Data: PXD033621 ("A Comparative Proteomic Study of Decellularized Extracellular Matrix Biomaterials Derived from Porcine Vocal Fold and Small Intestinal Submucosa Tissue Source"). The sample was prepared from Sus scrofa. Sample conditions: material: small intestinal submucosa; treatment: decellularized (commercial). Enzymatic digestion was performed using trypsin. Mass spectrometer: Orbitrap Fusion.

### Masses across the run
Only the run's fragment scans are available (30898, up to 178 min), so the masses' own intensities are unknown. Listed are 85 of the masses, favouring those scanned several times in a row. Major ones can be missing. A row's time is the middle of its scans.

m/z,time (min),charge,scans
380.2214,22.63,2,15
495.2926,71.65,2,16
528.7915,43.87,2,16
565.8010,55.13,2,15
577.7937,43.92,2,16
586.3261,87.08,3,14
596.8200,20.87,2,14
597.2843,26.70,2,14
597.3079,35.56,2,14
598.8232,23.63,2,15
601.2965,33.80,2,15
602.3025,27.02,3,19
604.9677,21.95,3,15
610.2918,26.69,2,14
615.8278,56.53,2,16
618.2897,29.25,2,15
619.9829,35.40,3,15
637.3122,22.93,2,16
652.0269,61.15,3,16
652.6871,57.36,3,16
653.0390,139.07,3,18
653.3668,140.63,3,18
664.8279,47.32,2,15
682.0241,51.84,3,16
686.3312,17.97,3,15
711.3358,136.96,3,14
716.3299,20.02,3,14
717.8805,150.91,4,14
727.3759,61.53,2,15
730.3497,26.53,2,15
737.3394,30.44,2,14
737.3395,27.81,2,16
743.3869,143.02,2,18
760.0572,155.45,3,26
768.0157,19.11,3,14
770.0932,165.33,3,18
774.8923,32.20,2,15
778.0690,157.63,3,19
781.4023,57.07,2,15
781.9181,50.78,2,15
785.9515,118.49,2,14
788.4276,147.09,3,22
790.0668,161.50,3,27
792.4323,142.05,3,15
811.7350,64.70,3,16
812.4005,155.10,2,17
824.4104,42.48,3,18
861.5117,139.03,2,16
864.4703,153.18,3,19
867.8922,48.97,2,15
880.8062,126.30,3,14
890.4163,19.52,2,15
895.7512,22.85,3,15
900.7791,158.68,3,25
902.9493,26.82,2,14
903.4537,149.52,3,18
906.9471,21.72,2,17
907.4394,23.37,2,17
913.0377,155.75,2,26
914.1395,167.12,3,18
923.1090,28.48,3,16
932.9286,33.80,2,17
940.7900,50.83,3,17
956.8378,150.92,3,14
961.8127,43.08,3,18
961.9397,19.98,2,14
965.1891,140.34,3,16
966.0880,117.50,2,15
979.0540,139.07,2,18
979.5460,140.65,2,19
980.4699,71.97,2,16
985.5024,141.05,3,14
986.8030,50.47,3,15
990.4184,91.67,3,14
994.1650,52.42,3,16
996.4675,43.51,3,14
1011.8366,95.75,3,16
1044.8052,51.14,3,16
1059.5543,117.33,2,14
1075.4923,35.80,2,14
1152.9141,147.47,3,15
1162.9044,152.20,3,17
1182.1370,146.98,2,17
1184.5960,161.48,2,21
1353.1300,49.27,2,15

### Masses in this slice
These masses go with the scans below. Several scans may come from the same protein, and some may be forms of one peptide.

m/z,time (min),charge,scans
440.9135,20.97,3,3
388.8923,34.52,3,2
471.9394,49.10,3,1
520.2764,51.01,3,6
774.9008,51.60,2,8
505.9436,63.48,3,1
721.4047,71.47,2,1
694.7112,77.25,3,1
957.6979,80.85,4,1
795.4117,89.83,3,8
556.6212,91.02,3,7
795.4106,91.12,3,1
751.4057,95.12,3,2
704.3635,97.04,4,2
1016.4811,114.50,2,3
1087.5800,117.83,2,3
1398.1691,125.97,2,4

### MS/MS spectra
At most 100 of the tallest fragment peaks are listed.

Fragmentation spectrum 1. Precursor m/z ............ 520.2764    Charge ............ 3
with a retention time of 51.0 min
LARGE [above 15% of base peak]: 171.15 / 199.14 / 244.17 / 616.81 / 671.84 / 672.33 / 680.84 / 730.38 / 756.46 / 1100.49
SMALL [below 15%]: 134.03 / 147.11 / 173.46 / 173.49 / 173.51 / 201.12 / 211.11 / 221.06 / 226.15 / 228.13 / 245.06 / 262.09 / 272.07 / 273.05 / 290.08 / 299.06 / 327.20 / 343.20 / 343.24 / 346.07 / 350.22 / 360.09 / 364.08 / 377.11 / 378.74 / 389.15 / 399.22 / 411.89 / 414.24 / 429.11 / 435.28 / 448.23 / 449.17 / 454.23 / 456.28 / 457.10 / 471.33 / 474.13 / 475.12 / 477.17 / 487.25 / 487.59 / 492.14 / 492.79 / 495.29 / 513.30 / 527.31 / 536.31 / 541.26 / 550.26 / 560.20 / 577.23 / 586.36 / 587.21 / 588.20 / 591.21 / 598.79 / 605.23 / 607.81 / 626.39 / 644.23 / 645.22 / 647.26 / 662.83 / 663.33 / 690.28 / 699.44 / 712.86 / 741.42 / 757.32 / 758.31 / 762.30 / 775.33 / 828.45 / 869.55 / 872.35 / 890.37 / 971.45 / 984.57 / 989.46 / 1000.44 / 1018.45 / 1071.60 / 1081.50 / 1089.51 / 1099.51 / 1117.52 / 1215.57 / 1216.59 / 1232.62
Fragment ions:
y1 +K	147.11
y2 +P	244.17
y3 +V	343.24
y4 +K	471.33
y5 +D	586.36
y6 +L	699.44
y6++	350.22
y7 +G	756.46
y7++	378.74
y8 +L	869.55
y8++	435.28
y9 +D	984.57
y9++	492.79
y10 +S	1071.60
y10++	536.31
y11 +C(+58.01)	1232.62
y11++	616.81
y12++ +Q	680.84
y12+++	454.23
y13++ +V	730.38
y13+++	487.25
b2 +VV	199.14
b3 +Q	327.20
b6 +C(+58.01)SD	690.28
b11	1216.59
y2-H2O	226.15
y11-H2O++	607.81
y12-H2O++	671.84
y12-NH3++	672.33
a2	171.15
internal VQ	228.13
internal QC(+58.01)-CO	262.09
internal QC(+58.01)	290.08
internal DKV	343.20
internal C(+58.01)SD-H2O	346.07
internal C(+58.01)SD	364.08
internal QC(+58.01)S	377.11
internal VQC(+58.01)	389.15
internal DLGL	399.22
internal GLDK	414.24
internal LDKV	456.28
internal C(+58.01)SDL	477.17
internal QC(+58.01)SD	492.14
y13+++ 13C	487.59
Sequences that fit:
#1 VVQC(+58.01)SDLGLDKVPK [0.99]
Source protein: Decorin (DCN, Q9XSD9)

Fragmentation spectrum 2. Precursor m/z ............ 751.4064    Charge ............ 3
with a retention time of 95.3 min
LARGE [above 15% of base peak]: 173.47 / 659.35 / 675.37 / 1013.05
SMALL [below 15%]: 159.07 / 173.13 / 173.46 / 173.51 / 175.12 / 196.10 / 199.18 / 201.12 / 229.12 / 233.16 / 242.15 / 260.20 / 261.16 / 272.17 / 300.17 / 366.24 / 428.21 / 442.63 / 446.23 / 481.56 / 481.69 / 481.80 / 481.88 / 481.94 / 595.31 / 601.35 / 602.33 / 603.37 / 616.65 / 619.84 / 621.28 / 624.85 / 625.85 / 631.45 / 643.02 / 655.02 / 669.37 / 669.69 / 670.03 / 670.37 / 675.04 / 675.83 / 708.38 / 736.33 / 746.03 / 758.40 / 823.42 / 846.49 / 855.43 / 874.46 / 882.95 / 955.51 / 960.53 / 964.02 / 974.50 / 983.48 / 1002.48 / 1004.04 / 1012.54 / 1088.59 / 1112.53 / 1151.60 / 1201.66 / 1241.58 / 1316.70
Fragment ions:
y2 +IK	260.20
y5 +ITE	603.37
y6++ +K	366.24
y7 +N(+0.98)	846.49
y8 +N	960.53
y9 +Q	1088.59
y11 +DL	1316.70
y17++	964.02
y17+++	643.02
y18++ +P	1012.54
y18+++	675.37
b2 +DL	229.12
b8	823.42
y17-NH3++	955.51
y18-NH3++	1004.04
b6-H2O	621.28
a2	201.12
internal PPDTAL	595.31
y18++ 13C	1013.05
Sequences that fit:
#1 DLPPDTALLDLQNN(+0.98)KITEIK [0.95]
#2 DLPPDTALLDLQN(+0.98)NKITEIK [0.05]
Source protein: Decorin (DCN, Q9XSD9)

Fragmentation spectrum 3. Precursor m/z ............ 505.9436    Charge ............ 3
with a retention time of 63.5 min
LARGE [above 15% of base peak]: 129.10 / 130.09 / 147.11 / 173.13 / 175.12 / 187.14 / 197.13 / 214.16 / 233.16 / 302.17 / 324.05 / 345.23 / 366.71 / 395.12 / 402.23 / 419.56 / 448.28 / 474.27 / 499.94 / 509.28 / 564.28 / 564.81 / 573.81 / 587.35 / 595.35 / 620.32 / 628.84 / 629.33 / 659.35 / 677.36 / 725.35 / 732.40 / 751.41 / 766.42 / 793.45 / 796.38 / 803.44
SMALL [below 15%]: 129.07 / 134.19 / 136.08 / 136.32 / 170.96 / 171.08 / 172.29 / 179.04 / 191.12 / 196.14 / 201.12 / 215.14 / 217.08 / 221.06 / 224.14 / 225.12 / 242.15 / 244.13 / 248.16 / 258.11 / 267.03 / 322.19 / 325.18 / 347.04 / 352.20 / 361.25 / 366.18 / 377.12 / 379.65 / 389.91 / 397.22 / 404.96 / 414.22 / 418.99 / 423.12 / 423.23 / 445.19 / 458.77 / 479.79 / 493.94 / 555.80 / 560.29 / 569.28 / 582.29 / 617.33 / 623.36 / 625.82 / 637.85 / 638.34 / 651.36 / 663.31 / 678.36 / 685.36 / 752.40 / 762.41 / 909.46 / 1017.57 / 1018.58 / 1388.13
Fragment ions:
y1 +K	147.11
y2 +T	248.16
y3 +L	361.25
y4 +S	448.28
y5 +F	595.35
y6 +H	732.40
y6++	366.71
y7 +A	803.44
y7++	402.23
y8++ +L	458.77
y9 +T	1017.57
y9++	509.28
y10++ +E	573.81
y11++ +Q	637.85
b2 +QI	242.15
b12++	685.36
y1-H2O	129.10
y1-NH3	130.09
y10-H2O++	564.81
y11-H2O++	628.84
y11-NH3++	629.33
b2-H2O	224.14
b2-NH3	225.12
b3-H2O	352.20
b5-H2O	582.29
b7-H2O	766.42
b10-H2O++	569.28
a2	214.16
precursor-H2O+++	499.94
internal SLT	302.17
internal LAH	322.19
Sequences that fit:
#1 QIQETLAHFSLTK [0.99]
Source protein: Hexokinase-2 (HKDC1, A0A8D0YV73)

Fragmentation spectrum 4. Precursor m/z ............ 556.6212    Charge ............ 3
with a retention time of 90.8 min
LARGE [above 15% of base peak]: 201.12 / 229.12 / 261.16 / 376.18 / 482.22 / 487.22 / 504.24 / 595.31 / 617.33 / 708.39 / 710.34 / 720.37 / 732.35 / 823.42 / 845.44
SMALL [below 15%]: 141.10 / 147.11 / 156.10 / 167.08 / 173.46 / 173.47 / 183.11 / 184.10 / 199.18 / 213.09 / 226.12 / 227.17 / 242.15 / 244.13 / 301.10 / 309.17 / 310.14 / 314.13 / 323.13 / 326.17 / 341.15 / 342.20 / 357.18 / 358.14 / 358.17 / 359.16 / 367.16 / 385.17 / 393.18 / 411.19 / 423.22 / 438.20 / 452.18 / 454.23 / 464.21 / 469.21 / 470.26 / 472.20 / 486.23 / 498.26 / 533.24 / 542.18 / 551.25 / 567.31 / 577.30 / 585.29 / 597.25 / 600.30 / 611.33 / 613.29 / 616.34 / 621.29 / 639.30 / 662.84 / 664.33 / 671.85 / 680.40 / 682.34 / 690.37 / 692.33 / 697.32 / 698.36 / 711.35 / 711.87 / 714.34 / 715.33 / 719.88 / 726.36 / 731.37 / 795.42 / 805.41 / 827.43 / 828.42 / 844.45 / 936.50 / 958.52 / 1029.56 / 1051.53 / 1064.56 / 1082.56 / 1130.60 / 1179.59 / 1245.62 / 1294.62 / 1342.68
Against scan 2, this peptide measures about 584.36 Da lighter. Recurring here: scan 2's b2 and b8. Shifted by that mass, divided by the ion's charge: scan 2's y8 to 376.18 (y3 here), y9 to 504.24 (y4 here), y11 to 732.35 (y6 here), y17++ to 671.85 (y12++ here), y18++ to 720.37 (y13++ here).
Fragment ions:
y1 +K	147.11
y2 +N	261.16
y3 +N(+0.98)	376.18
y4 +Q	504.24
y5 +L	617.33
y5++	309.17
y6 +D	732.35
y7 +L	845.44
y8 +L	958.52
y9 +A	1029.56
y10 +T	1130.60
y11 +D	1245.62
y12 +P	1342.68
y12++	671.85
y13++ +P	720.37
b2 +DL	229.12
b3 +P	326.17
b4 +P	423.22
b6 +DT	639.30
b7 +A	710.34
b8 +L	823.42
b9 +L	936.50
b10 +D	1051.53
y2-NH3	244.13
y3-H2O	358.17
y3-NH3	359.16
y4-H2O	486.23
y4-NH3	487.22
y5-NH3	600.30
y6-H2O	714.34
y6-NH3	715.33
y7-H2O	827.43
y7-NH3	828.42
y12-H2O++	662.84
y13-NH3++	711.87
b6-H2O	621.29
b7-H2O	692.33
b8-H2O	805.41
a2	201.12
a7	682.34
a8	795.42
internal LL-CO	199.18
internal PD	213.09
internal LL	227.17
internal LQ	242.15
internal PPD	310.14
internal PDT	314.13
internal LLD	342.20
internal DLQ	357.18
internal QN(+0.98)N	358.14
internal PDTA	385.17
internal PPDT	411.19
internal LDLQ	470.26
internal DLQN(+0.98)	472.20
internal PPDTA	482.22
internal PDTAL	498.26
internal PPDTAL	595.31
Sequences that fit:
#1 DLPPDTALLDLQN(+0.98)NK [0.95]
Source protein: Decorin (DCN, Q9XSD9)

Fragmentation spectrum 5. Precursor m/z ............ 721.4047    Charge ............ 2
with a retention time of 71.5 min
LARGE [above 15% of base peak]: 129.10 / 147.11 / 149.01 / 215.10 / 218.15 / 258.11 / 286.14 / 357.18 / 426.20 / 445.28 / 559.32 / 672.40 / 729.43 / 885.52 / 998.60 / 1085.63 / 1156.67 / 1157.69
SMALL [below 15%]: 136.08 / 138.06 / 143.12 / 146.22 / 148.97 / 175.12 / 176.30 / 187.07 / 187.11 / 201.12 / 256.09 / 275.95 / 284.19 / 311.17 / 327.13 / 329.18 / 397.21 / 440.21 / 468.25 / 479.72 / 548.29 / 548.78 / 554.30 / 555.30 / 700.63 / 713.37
Fragment ions:
y1 +K	147.11
y2 +A	218.15
y4 +NL	445.28
y5 +N	559.32
y6 +L	672.40
y7 +G	729.43
y8 +K(+27.99)	885.52
y9 +L	998.60
y10 +S	1085.63
y11 +A	1156.67
b2 +VD	215.10
b3 +A	286.14
b4 +A	357.18
y1-H2O	129.10
y2-NH3	201.12
b5-H2O	426.20
a2	187.11
a4	329.18
internal DA	187.07
internal DAA	258.11
Sequences that fit:
#1 VDAASLK(+27.99)GLNNLAK [0.90]
Source protein: Decorin (DCN, Q9XSD9)

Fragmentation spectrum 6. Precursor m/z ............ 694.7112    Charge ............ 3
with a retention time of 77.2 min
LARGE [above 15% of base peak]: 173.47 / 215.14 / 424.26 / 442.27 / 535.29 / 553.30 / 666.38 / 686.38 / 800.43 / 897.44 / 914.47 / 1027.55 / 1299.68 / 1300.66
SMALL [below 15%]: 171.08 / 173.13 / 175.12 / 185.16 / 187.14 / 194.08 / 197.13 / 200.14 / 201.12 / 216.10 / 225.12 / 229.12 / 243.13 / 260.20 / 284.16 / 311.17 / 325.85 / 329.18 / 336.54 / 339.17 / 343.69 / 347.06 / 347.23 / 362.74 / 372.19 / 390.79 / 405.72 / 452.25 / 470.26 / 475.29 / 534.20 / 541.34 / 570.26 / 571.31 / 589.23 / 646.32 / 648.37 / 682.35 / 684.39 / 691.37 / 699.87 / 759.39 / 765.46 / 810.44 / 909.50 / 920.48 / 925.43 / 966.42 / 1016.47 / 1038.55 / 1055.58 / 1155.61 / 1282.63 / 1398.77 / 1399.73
Fragment ions:
y2 +IK	260.20
y3 +S	347.23
y4 +Q	475.29
y6 +PN	686.38
y6++	343.69
y7 +N	800.43
y8 +N	914.47
y9 +I	1027.55
y10 +Q	1155.61
y12 +GS	1299.68
y13++ +V	699.87
b2 +EL	243.13
b5 +GGI	470.26
b6 +T	571.31
b7 +I	684.39
b11	1055.58
y8-NH3	897.44
y12-NH3	1282.63
y13-NH3++	691.37
b2-H2O	225.12
b4-H2O	339.17
b5-H2O	452.25
b6-H2O	553.30
b7-H2O	666.38
b8-H2O	765.46
b10-H2O	909.50
b11-NH3	1038.55
a2	215.14
a5	442.27
internal SI-CO	173.13
internal SI	201.12
internal SQ	216.10
internal SQI-H2O	311.17
internal SQI	329.18
internal VGSQ	372.19
Sequences that fit:
#1 ELGGITIVGSQINNPNQSIK [0.99]
Source protein: Armadillo repeat containing 10 (ARMC10, A0A4X1VD05)

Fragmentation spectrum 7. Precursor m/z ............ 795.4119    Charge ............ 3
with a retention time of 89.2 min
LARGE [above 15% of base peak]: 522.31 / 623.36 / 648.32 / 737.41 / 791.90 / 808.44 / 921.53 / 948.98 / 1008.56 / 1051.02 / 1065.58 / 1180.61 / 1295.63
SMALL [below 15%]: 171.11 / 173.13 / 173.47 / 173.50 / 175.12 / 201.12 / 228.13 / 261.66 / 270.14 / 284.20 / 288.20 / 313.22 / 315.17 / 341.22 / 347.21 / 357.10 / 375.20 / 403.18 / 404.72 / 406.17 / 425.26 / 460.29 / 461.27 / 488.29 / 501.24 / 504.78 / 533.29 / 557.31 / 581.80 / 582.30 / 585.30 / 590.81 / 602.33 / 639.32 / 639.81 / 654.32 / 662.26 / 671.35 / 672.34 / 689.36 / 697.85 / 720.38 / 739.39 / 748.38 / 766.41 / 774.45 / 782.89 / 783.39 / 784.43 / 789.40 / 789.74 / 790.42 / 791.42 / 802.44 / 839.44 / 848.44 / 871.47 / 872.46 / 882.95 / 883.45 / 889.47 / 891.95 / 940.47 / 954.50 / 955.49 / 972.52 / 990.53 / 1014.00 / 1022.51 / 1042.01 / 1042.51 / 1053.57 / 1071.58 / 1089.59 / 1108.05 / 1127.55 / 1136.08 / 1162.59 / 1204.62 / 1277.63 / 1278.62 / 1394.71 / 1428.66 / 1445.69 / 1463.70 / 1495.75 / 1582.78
Fragment ions:
y1 +R	175.12
y2 +L	288.20
y3 +H	425.26
y4 +P	522.31
y4++	261.66
y5 +T	623.36
y6 +N	737.41
y7 +A	808.44
y7++	404.72
y8 +L	921.53
y8++	461.27
y9 +S	1008.56
y9++	504.78
y10 +G	1065.58
y10++	533.29
y11 +N(+0.98)	1180.61
y11++	590.81
y12 +D	1295.63
y12++	648.32
y13 +V	1394.71
y13++	697.85
y14 +T	1495.75
y14++	748.38
y15 +S	1582.78
y15++	791.90
y16++ +I	848.44
y17++ +S	891.95
y18++ +N	948.98
y19++ +F	1022.51
y20++ +G	1051.02
y22++ +GL	1136.08
b2 +LG	171.11
b3 +L	284.20
b4 +G	341.22
b5 +F	488.29
b6 +N	602.33
b7 +S	689.36
b8 +I	802.44
b10 +ST	990.53
b11 +V	1089.59
b12 +D	1204.62
b15 +N(+0.98)GS	1463.70
y6-NH3	720.38
y7-NH3	791.42
y11-H2O	1162.59
y11-H2O++	581.80
y11-NH3++	582.30
y12-H2O	1277.63
y12-NH3	1278.62
y12-H2O++	639.32
y12-NH3++	639.81
y15-H2O++	782.89
y16-H2O++	839.44
y17-H2O++	882.95
y17-NH3++	883.45
y18-NH3++	940.47
y19-NH3++	1014.00
y20-H2O++	1042.01
y20-NH3++	1042.51
y22-NH3++	1127.55
b6-NH3	585.30
b7-H2O	671.35
b7-NH3	672.34
b8-H2O	784.43
b9-H2O	871.47
b9-NH3	872.46
b10-H2O	972.52
b11-H2O	1071.58
b15-H2O	1445.69
a4	313.22
a5	460.29
a8	774.45
precursor-NH3+++	789.74
internal SI-CO	173.13
internal SI	201.12
internal GLG	228.13
internal NSI	315.17
internal GLGF	375.20
internal STVD	403.18
internal GFNS	406.17
y15-H2O++ 13C	783.39
Sequences that fit:
#1 LGLGFNSISTVDN(+0.98)GSLANTPHLR [0.99]
Source protein: Decorin (DCN, Q9XSD9)

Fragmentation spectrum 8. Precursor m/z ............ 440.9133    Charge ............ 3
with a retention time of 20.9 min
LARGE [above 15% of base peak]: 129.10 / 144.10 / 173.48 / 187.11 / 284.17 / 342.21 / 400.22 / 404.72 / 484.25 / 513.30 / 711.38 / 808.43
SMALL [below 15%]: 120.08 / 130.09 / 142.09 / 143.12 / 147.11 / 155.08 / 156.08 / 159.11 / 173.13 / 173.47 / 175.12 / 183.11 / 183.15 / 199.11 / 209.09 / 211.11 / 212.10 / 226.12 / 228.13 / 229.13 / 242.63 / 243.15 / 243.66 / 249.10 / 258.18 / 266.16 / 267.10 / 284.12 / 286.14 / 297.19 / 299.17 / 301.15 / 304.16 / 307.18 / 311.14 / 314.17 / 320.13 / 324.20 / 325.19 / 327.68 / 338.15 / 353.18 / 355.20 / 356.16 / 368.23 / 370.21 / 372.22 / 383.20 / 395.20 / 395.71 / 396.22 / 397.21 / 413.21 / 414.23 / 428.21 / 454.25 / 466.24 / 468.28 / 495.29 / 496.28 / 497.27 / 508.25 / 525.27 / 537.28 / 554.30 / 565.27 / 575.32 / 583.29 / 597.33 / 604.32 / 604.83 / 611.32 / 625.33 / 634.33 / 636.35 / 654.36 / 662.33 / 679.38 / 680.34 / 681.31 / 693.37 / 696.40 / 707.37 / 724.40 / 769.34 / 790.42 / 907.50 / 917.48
Fragment ions:
y1 +K	147.11
y2 +H	284.17
y3 +E	413.21
y4 +A	484.25
y4++	242.63
y5 +L	597.33
y5++	299.17
y6 +G	654.36
y6++	327.68
y7 +G	711.38
y8 +P	808.43
y8++	404.72
y9 +V	907.50
y9++	454.25
y11++ +NK(+58.01)	604.32
b2 +LN	228.13
b3 +K(+58.01)	414.23
b4 +V	513.30
b7 +PGG	724.40
y1-H2O	129.10
y1-NH3	130.09
y2-H2O	266.16
y3-H2O	395.20
y4-H2O	466.24
y6-H2O	636.35
y7-H2O	693.37
y8-H2O	790.42
y8-H2O++	395.71
b2-NH3	211.11
b3-H2O	396.22
b3-NH3	397.21
b3-NH3++	199.11
b4-H2O	495.29
b4-NH3	496.28
b6-H2O++	325.19
b7-NH3	707.37
a7	696.40
internal PG	155.08
internal PGG	212.10
internal NK(+58.01)	301.15
internal LAE	314.17
internal AEH-H2O	320.13
internal AEH	338.15
internal NK(+58.01)V	400.22
internal NK(+58.01)VP	497.27
internal PGGLAE	525.27
y11++ 13C	604.83
Sequences that fit:
#1 LNK(+58.01)VPGGLAEHK [0.75]
Source protein: Decorin (DCN, Q9XSD9), if the peptide is right

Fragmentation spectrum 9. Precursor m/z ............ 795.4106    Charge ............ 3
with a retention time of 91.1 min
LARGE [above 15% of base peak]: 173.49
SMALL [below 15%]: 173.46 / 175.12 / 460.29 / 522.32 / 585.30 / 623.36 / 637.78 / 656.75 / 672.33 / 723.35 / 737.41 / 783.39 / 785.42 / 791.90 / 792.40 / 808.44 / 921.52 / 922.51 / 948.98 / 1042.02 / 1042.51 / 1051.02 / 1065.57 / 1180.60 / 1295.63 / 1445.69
The same precursor as scan 7, but 2 min later. The peaks in common include scan 7's y7, y8, y10, y11, y12, y15++, y18++ and y20++.
Fragment ions:
y1 +R	175.12
y4 +PHL	522.32
y5 +T	623.36
y6 +N	737.41
y7 +A	808.44
y8 +L	921.52
y10 +GS	1065.57
y11 +N(+0.98)	1180.60
y12 +D	1295.63
y15++ +STV	791.90
y18++ +NSI	948.98
y20++ +GF	1051.02
y15-NH3++	783.39
y20-H2O++	1042.02
y20-NH3++	1042.51
b6-NH3	585.30
b7-NH3	672.33
b8-NH3	785.42
b15-H2O	1445.69
y15++ 13C	792.40
Sequences that fit:
#1 LGLGFNSISTVDN(+0.98)GSLANTPHLR [0.98]
Source protein: Decorin (DCN, Q9XSD9)

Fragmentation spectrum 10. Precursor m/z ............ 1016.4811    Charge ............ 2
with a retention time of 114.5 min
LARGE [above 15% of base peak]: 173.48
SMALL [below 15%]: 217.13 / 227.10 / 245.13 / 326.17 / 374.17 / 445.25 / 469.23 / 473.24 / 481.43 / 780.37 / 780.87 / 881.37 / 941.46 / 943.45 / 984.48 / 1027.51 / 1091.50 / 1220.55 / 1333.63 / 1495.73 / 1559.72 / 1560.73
Fragment ions:
y7	881.37
y9 +PL	1091.50
y10 +E	1220.55
y11 +L	1333.63
y13 +PE	1559.72
y13++	780.37
b2 +FP	245.13
b3 +E	374.17
b4 +V	473.24
b8	941.46
y9-CH4SO	1027.51
y13-CH4SO	1495.73
a2	217.13
a4	445.25
internal PEV	326.17
internal PELE	469.23
y13++ 13C	780.87
y13 13C	1560.73
Sequences that fit:
#1 FPEVPELEPLGPM(+15.99)C(+58.01)PFR [0.90]
Source protein: Decorin (DCN, Q9XSD9)

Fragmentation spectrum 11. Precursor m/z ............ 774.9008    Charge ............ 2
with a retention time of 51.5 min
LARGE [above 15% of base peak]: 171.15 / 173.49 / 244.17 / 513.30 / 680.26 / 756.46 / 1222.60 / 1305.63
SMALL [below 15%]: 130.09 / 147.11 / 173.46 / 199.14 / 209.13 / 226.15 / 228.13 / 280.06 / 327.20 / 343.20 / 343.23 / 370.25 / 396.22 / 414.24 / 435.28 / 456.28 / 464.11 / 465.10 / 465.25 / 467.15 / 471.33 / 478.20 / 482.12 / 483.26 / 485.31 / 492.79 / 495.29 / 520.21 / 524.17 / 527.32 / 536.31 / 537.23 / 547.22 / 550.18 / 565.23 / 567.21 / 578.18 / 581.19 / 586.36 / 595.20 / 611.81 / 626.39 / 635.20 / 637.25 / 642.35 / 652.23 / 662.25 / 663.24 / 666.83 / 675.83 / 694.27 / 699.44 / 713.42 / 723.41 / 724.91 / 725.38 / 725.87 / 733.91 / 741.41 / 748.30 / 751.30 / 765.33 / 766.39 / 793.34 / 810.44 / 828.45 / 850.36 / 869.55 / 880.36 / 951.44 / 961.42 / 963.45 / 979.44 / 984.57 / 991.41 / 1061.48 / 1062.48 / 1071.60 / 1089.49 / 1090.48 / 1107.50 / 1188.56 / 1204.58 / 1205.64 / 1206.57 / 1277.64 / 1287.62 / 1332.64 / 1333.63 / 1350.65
Relative to scan 1, this peptide measures about 10.02 Da lighter. Recurring here: that scan's y6, y7, y8, y8++, y9, y9++, y10 and y10++. Moved by the same mass, divided by the ion's charge: that scan's b6 to 680.26, b11 to 1206.57, y11 to 1222.60, y11++ to 611.81, y12++ to 675.83.
Fragment ions:
y1 +K	147.11
y2 +P	244.17
y3 +V	343.23
y4 +K	471.33
y5 +D	586.36
y6 +L	699.44
y7 +G	756.46
y8 +L	869.55
y8++	435.28
y9 +D	984.57
y9++	492.79
y10 +S	1071.60
y10++	536.31
y11 +C(+47.98)	1222.60
y11++	611.81
y12 +Q	1350.65
y12++	675.83
b2 +VV	199.14
b3 +Q	327.20
b4 +C(+47.98)	478.20
b5 +S	565.23
b6 +D	680.26
b7 +L	793.34
b8 +G	850.36
b9 +L	963.45
b11 +DK	1206.57
b12 +V	1305.63
y1-NH3	130.09
y2-H2O	226.15
y11-H2O	1204.58
y12-H2O	1332.64
y12-NH3	1333.63
y12-H2O++	666.83
b5-H2O	547.22
b6-H2O	662.25
b11-H2O	1188.56
b12-H2O	1287.62
a2	171.15
a5	537.23
a12	1277.64
precursor-NH3++	766.39
internal VQ	228.13
internal QC(+47.98)	280.06
internal DKV	343.20
internal GLDK	414.24
internal LDKV	456.28
internal C(+47.98)SDL	467.15
internal QC(+47.98)SD	482.12
Sequences that fit:
#1 VVQC(+47.98)SDLGLDKVPK [0.90]
Source protein: Decorin (DCN, Q9XSD9)

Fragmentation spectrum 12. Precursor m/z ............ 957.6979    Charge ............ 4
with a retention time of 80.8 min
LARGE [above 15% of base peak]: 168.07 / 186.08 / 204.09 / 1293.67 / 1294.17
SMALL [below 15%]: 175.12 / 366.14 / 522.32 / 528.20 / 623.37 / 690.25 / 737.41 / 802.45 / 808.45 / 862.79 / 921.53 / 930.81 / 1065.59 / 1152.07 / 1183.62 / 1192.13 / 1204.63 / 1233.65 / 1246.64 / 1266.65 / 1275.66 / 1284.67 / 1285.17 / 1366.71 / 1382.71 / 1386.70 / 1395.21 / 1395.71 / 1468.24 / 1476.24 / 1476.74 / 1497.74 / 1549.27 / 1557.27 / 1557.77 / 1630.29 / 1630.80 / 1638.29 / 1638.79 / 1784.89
Fragment ions:
y1 +R	175.12
y4 +PHL	522.32
y5 +T	623.37
y6 +N	737.41
y7 +A	808.45
y8 +L	921.53
y10 +GS	1065.59
b8	802.45
b12	1204.63
HexNAc-2H2O oxonium	168.07
HexNAc-H2O oxonium	186.08
HexNAc oxonium	204.09
HexHexNAc oxonium	366.14
Hex2HexNAc oxonium	528.20
Y1+++	862.79
Y0++	1192.13
Y1++	1293.67
Y1+Fuc++	1366.71
Y2++	1395.21
Y2+Fuc++	1468.24
Y3++	1476.24
Y4++	1557.27
Y5++	1638.29
Y1++ 13C	1294.17
Y2++ 13C	1395.71
Y3++ 13C	1476.74
Y4++ 13C	1557.77
Y5++ 13C	1638.79
Sequences that fit:
#1 LGLGFNSISTVDN(+1444.53)GSLANTPHLR [0.90]
Source protein: Decorin (DCN, Q9XSD9)

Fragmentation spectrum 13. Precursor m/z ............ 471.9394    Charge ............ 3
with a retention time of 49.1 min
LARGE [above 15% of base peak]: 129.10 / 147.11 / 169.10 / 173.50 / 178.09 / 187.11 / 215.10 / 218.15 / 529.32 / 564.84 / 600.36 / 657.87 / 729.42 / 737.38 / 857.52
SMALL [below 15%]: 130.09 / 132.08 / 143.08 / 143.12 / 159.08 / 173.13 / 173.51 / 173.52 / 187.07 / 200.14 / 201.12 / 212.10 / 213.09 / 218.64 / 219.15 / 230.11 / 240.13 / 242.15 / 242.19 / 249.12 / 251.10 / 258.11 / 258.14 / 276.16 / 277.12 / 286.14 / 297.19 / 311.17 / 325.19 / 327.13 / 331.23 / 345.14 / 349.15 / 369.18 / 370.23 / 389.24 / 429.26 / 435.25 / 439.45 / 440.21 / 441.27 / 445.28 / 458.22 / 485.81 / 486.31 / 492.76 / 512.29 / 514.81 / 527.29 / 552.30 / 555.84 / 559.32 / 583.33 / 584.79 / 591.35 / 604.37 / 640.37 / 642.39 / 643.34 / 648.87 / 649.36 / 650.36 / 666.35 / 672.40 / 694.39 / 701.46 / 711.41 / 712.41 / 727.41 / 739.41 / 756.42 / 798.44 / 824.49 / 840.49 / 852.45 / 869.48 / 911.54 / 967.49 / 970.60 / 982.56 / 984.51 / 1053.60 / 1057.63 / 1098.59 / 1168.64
Relative to scan 5, the neutral mass is about 28.00 Da lighter. Recurring here: that scan's b2, b3, y1, y2, y4, y5, y6 and y7. Moved by the same mass: that scan's y8 to 857.52, y9 to 970.60, y10 to 1057.63.
Fragment ions:
y1 +K	147.11
y2 +A	218.15
y3 +L	331.23
y4 +N	445.28
y5 +N	559.32
y6 +L	672.40
y7 +G	729.42
y8 +K	857.52
y8++	429.26
y9 +L	970.60
y9++	485.81
y10 +S	1057.63
y10++	529.32
y11++ +A	564.84
y12++ +A	600.36
y13++ +D	657.87
b2 +VD	215.10
b3 +A	286.14
y1-H2O	129.10
y1-NH3	130.09
y2-H2O	200.14
y2-NH3	201.12
y7-NH3	712.41
y8-NH3	840.49
y11-H2O++	555.84
y12-H2O++	591.35
y13-H2O++	648.87
y13-NH3++	649.36
a2	187.11
a3	258.14
internal AA	143.08
internal AS	159.08
internal DA	187.07
internal AAS-H2O	212.10
internal AAS	230.11
internal LK	242.19
internal DAA	258.11
internal DAAS	345.14
y9++ 13C	486.31
Sequences that fit:
#1 VDAASLKGLNNLAK [0.99]
Source protein: Decorin (DCN, Q9XSD9)

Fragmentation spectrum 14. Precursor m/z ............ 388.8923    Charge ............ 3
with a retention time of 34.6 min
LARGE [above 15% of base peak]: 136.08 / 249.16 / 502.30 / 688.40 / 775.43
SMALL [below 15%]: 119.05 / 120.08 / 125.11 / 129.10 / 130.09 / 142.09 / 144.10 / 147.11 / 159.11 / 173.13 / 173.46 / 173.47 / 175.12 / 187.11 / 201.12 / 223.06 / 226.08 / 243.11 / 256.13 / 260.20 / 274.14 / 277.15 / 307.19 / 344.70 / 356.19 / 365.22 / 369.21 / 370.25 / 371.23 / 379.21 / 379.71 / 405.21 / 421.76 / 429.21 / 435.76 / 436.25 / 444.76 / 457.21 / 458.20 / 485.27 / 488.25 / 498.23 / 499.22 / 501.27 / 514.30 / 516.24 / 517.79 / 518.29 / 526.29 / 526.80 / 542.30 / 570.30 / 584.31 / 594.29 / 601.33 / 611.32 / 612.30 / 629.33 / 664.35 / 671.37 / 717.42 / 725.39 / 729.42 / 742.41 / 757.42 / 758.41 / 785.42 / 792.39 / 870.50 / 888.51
Fragment ions:
y1 +K	147.11
y2 +L	260.20
y4 +NQ	502.30
y5 +K(+58.01)	688.40
y5++	344.70
y6 +S	775.43
y7 +L	888.51
y7++	444.76
y8++ +Y	526.29
b2 +LY	277.15
y1-H2O	129.10
y1-NH3	130.09
y3-H2O	370.25
y3-NH3	371.23
y4-NH3	485.27
y5-NH3	671.37
y6-H2O	757.42
y6-NH3	758.41
y6-H2O++	379.21
y6-NH3++	379.71
y7-H2O	870.50
y7-H2O++	435.76
y7-NH3++	436.25
b8-NH3++	501.27
a2	249.16
internal LS-CO	173.13
internal LS	201.12
internal NQ	243.11
internal SK(+58.01)-H2O	256.13
internal SK(+58.01)	274.14
internal NQL	356.19
internal K(+58.01)NQ	429.21
internal SK(+58.01)NQ	516.24
internal K(+58.01)NQL	542.30
Y immonium	136.08
Sequences that fit:
#1 LYLSK(+58.01)NQLK [0.75]
Source protein: Decorin (DCN, Q9XSD9), if the peptide is right

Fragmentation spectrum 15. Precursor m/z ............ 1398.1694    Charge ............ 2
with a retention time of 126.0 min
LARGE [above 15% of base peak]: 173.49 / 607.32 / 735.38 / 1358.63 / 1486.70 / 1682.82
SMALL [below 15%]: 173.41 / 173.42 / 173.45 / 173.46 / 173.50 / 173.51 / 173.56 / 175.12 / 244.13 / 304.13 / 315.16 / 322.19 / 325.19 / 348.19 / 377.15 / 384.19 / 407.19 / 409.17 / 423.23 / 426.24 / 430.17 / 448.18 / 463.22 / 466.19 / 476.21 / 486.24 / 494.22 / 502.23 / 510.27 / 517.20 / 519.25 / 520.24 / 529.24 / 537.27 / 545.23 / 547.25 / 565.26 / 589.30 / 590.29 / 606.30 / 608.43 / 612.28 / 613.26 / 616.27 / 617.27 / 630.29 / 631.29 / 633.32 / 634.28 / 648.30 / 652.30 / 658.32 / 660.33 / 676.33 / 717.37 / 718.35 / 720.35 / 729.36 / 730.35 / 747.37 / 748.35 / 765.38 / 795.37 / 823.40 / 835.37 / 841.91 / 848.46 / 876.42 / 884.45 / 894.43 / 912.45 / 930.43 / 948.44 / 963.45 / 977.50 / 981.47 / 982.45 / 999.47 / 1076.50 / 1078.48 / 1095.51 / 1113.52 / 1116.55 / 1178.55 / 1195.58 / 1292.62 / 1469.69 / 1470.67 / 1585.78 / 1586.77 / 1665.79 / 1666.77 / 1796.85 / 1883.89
Fragment ions:
y1 +R	175.12
y2 +F	322.19
y3 +T	423.23
y4 +S	510.27
y5 +P	607.32
y6 +Q	735.38
y7 +I	848.46
y8 +E	977.50
y9 +W(+31.99)	1195.58
y10 +Y	1358.63
y11 +Q	1486.70
y13 +PV	1682.82
y13++	841.91
y14 +N	1796.85
y15 +S	1883.89
b4	409.17
b5 +G	466.19
b6 +V	565.26
b7 +S	652.30
b8 +L	765.38
b9 +F	912.45
b10 +S	999.47
b11 +N	1113.52
y5-NH3	590.29
y6-H2O	717.37
y6-NH3	718.35
y9-NH3	1178.55
y13-NH3	1665.79
b3-H2O	304.13
b5-H2O	448.18
b6-H2O	547.25
b7-H2O	634.28
b8-H2O	747.37
b9-H2O	894.43
b10-H2O	981.47
b11-H2O	1095.51
b13-NH3	1292.62
a6	537.27
a9	884.45
internal SGV	244.13
internal PVQ	325.19
internal SLF	348.19
internal YSGV	407.19
internal IQPS	426.24
internal PVQYW(+31.99)E	835.37
Sequences that fit:
#1 ASYSGVSLFSNPVQYW(+31.99)EIQPSTFR [0.90]
Source protein: Decorin (DCN, Q9XSD9)

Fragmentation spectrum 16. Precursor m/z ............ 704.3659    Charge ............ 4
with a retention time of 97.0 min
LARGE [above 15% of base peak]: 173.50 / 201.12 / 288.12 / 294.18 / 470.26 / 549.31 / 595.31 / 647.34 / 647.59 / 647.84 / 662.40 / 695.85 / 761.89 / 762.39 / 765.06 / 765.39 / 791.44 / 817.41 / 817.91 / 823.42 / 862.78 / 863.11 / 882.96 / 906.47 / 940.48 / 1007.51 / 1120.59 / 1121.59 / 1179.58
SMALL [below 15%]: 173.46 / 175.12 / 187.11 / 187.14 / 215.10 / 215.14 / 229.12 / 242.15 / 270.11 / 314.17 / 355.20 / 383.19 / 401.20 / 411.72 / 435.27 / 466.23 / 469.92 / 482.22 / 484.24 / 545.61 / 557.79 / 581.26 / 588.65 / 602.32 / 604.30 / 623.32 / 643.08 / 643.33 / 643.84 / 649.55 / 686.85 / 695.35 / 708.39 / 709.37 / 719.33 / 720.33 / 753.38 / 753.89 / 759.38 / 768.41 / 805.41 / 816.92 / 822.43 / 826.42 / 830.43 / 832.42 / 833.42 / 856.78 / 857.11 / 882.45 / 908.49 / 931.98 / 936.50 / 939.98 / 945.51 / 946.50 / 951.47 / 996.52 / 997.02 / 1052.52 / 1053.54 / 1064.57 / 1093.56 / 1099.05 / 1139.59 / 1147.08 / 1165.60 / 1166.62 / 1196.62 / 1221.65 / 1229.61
Against scan 2, the neutral mass is about 562.24 Da heavier. Recurring here: scan 2's b2 and b8. Moved by the same mass, divided by the ion's charge: scan 2's y2 to 822.43 (y7 here), y5 to 1165.60 (y10 here), y17+++ to 830.43 (y22+++ here), y18+++ to 862.78 (y23+++ here).
Fragment ions:
y2 +FK	294.18
y4 +GD	466.23
y5 +D	581.26
y6 +K	709.37
y7 +I	822.43
y7++	411.72
y8 +E	951.47
y9 +T	1052.52
y10 +I	1165.60
y12+++ +N(+0.98)K	470.26
y13++ +N	761.89
y15++ +LQ	882.45
y15+++	588.65
y16++ +D	939.98
y17++ +L	996.52
y21++	1196.62
y22+++ +P	830.43
y23+++ +P	862.78
y23++++	647.34
b2 +DL	229.12
b8	823.42
b9 +L	936.50
b18++	997.02
b19++ +I	1053.54
y12-H2O++	695.85
y13-NH3++	753.38
y14-NH3++	817.41
b8-H2O	805.41
b15-NH3++	816.92
b21-NH3++	1166.62
a2	201.12
internal DTA-H2O	270.11
internal DTA	288.12
internal DTAL	401.20
internal PPDTA	482.22
internal PPDTAL	595.31
y23++++ 13C	647.59
y23++++ 13C2	647.84
y13++ 13C	762.39
y14-NH3++ 13C	817.91
y23+++ 13C	863.11
y16++ 13C	940.48
Sequences that fit:
#1 DLPPDTALLDLQNN(+0.98)KITEIKDGDFK [0.50]
#2 DLPPDTALLDLQN(+0.98)NKITEIKDGDFK [0.45]
Source protein: Decorin (DCN, Q9XSD9)

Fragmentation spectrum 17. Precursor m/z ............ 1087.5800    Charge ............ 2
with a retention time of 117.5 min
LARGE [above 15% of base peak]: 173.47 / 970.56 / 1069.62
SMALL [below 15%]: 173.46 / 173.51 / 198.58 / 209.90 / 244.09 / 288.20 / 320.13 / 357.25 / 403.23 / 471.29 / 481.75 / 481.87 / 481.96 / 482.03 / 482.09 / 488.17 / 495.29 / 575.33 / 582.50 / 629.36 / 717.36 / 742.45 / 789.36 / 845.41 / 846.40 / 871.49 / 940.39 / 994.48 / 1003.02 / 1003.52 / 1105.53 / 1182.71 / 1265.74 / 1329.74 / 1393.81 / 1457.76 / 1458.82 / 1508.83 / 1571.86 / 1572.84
Fragment ions:
y3 +PLK	357.25
y4 +N	471.29
y6 +GT	629.36
y7 +L	742.45
y8 +E	871.49
y9 +V	970.56
y10 +V	1069.62
y11 +I	1182.71
y12 +M(+15.99)	1329.74
y14 +NQ	1571.86
b7	717.36
b8 +Q	845.41
b10 +M(+15.99)I	1105.53
y12-CH4SO	1265.74
y13-CH4SO	1393.81
internal FN(+0.98)G	320.13
Sequences that fit:
#1 AVFN(+0.98)GLNQM(+15.99)IVVELGTNPLK [0.80]
#2 AVFNGLN(+0.98)QM(+15.99)IVVELGTNPLK [0.15]
Source protein: Decorin (DCN, Q9XSD9)

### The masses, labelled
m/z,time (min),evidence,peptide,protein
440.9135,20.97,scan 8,LNK(+58.01)VPGGLAEHK (uncertain),"DCN, if the peptide is right"
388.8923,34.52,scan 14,LYLSK(+58.01)NQLK (uncertain),"DCN, if the peptide is right"
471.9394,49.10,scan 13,VDAASLKGLNNLAK,DCN
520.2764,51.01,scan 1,VVQC(+58.01)SDLGLDKVPK,DCN
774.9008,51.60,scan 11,VVQC(+47.98)SDLGLDKVPK,DCN
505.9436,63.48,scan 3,QIQETLAHFSLTK,HKDC1
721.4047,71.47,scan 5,VDAASLK(+27.99)GLNNLAK,DCN
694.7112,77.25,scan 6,ELGGITIVGSQINNPNQSIK,ARMC10
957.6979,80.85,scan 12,LGLGFNSISTVDN(+1444.53)GSLANTPHLR,DCN
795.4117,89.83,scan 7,LGLGFNSISTVDN(+0.98)GSLANTPHLR,DCN
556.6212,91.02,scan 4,DLPPDTALLDLQN(+0.98)NK,DCN
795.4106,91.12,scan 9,LGLGFNSISTVDN(+0.98)GSLANTPHLR,DCN
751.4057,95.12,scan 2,DLPPDTALLDLQNN(+0.98)KITEIK (site uncertain),DCN
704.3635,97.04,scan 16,DLPPDTALLDLQNN(+0.98)KITEIKDGDFK (site uncertain),DCN
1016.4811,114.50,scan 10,FPEVPELEPLGPM(+15.99)C(+58.01)PFR,DCN
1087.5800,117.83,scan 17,AVFN(+0.98)GLNQM(+15.99)IVVELGTNPLK (site uncertain),DCN
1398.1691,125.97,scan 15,ASYSGVSLFSNPVQYW(+31.99)EIQPSTFR,DCN

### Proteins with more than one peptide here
- Scans 1, 2, 4, 5, 7, 9, 10, 11, 12, 13, 15, 16 and 17: 9 peptides of Decorin (DCN, Q9XSD9). These scans cover residues 42-58, 65-103, 169-188, 237-273 and 323-346 of its 360 residues. Scans 8 and 14 may belong here too.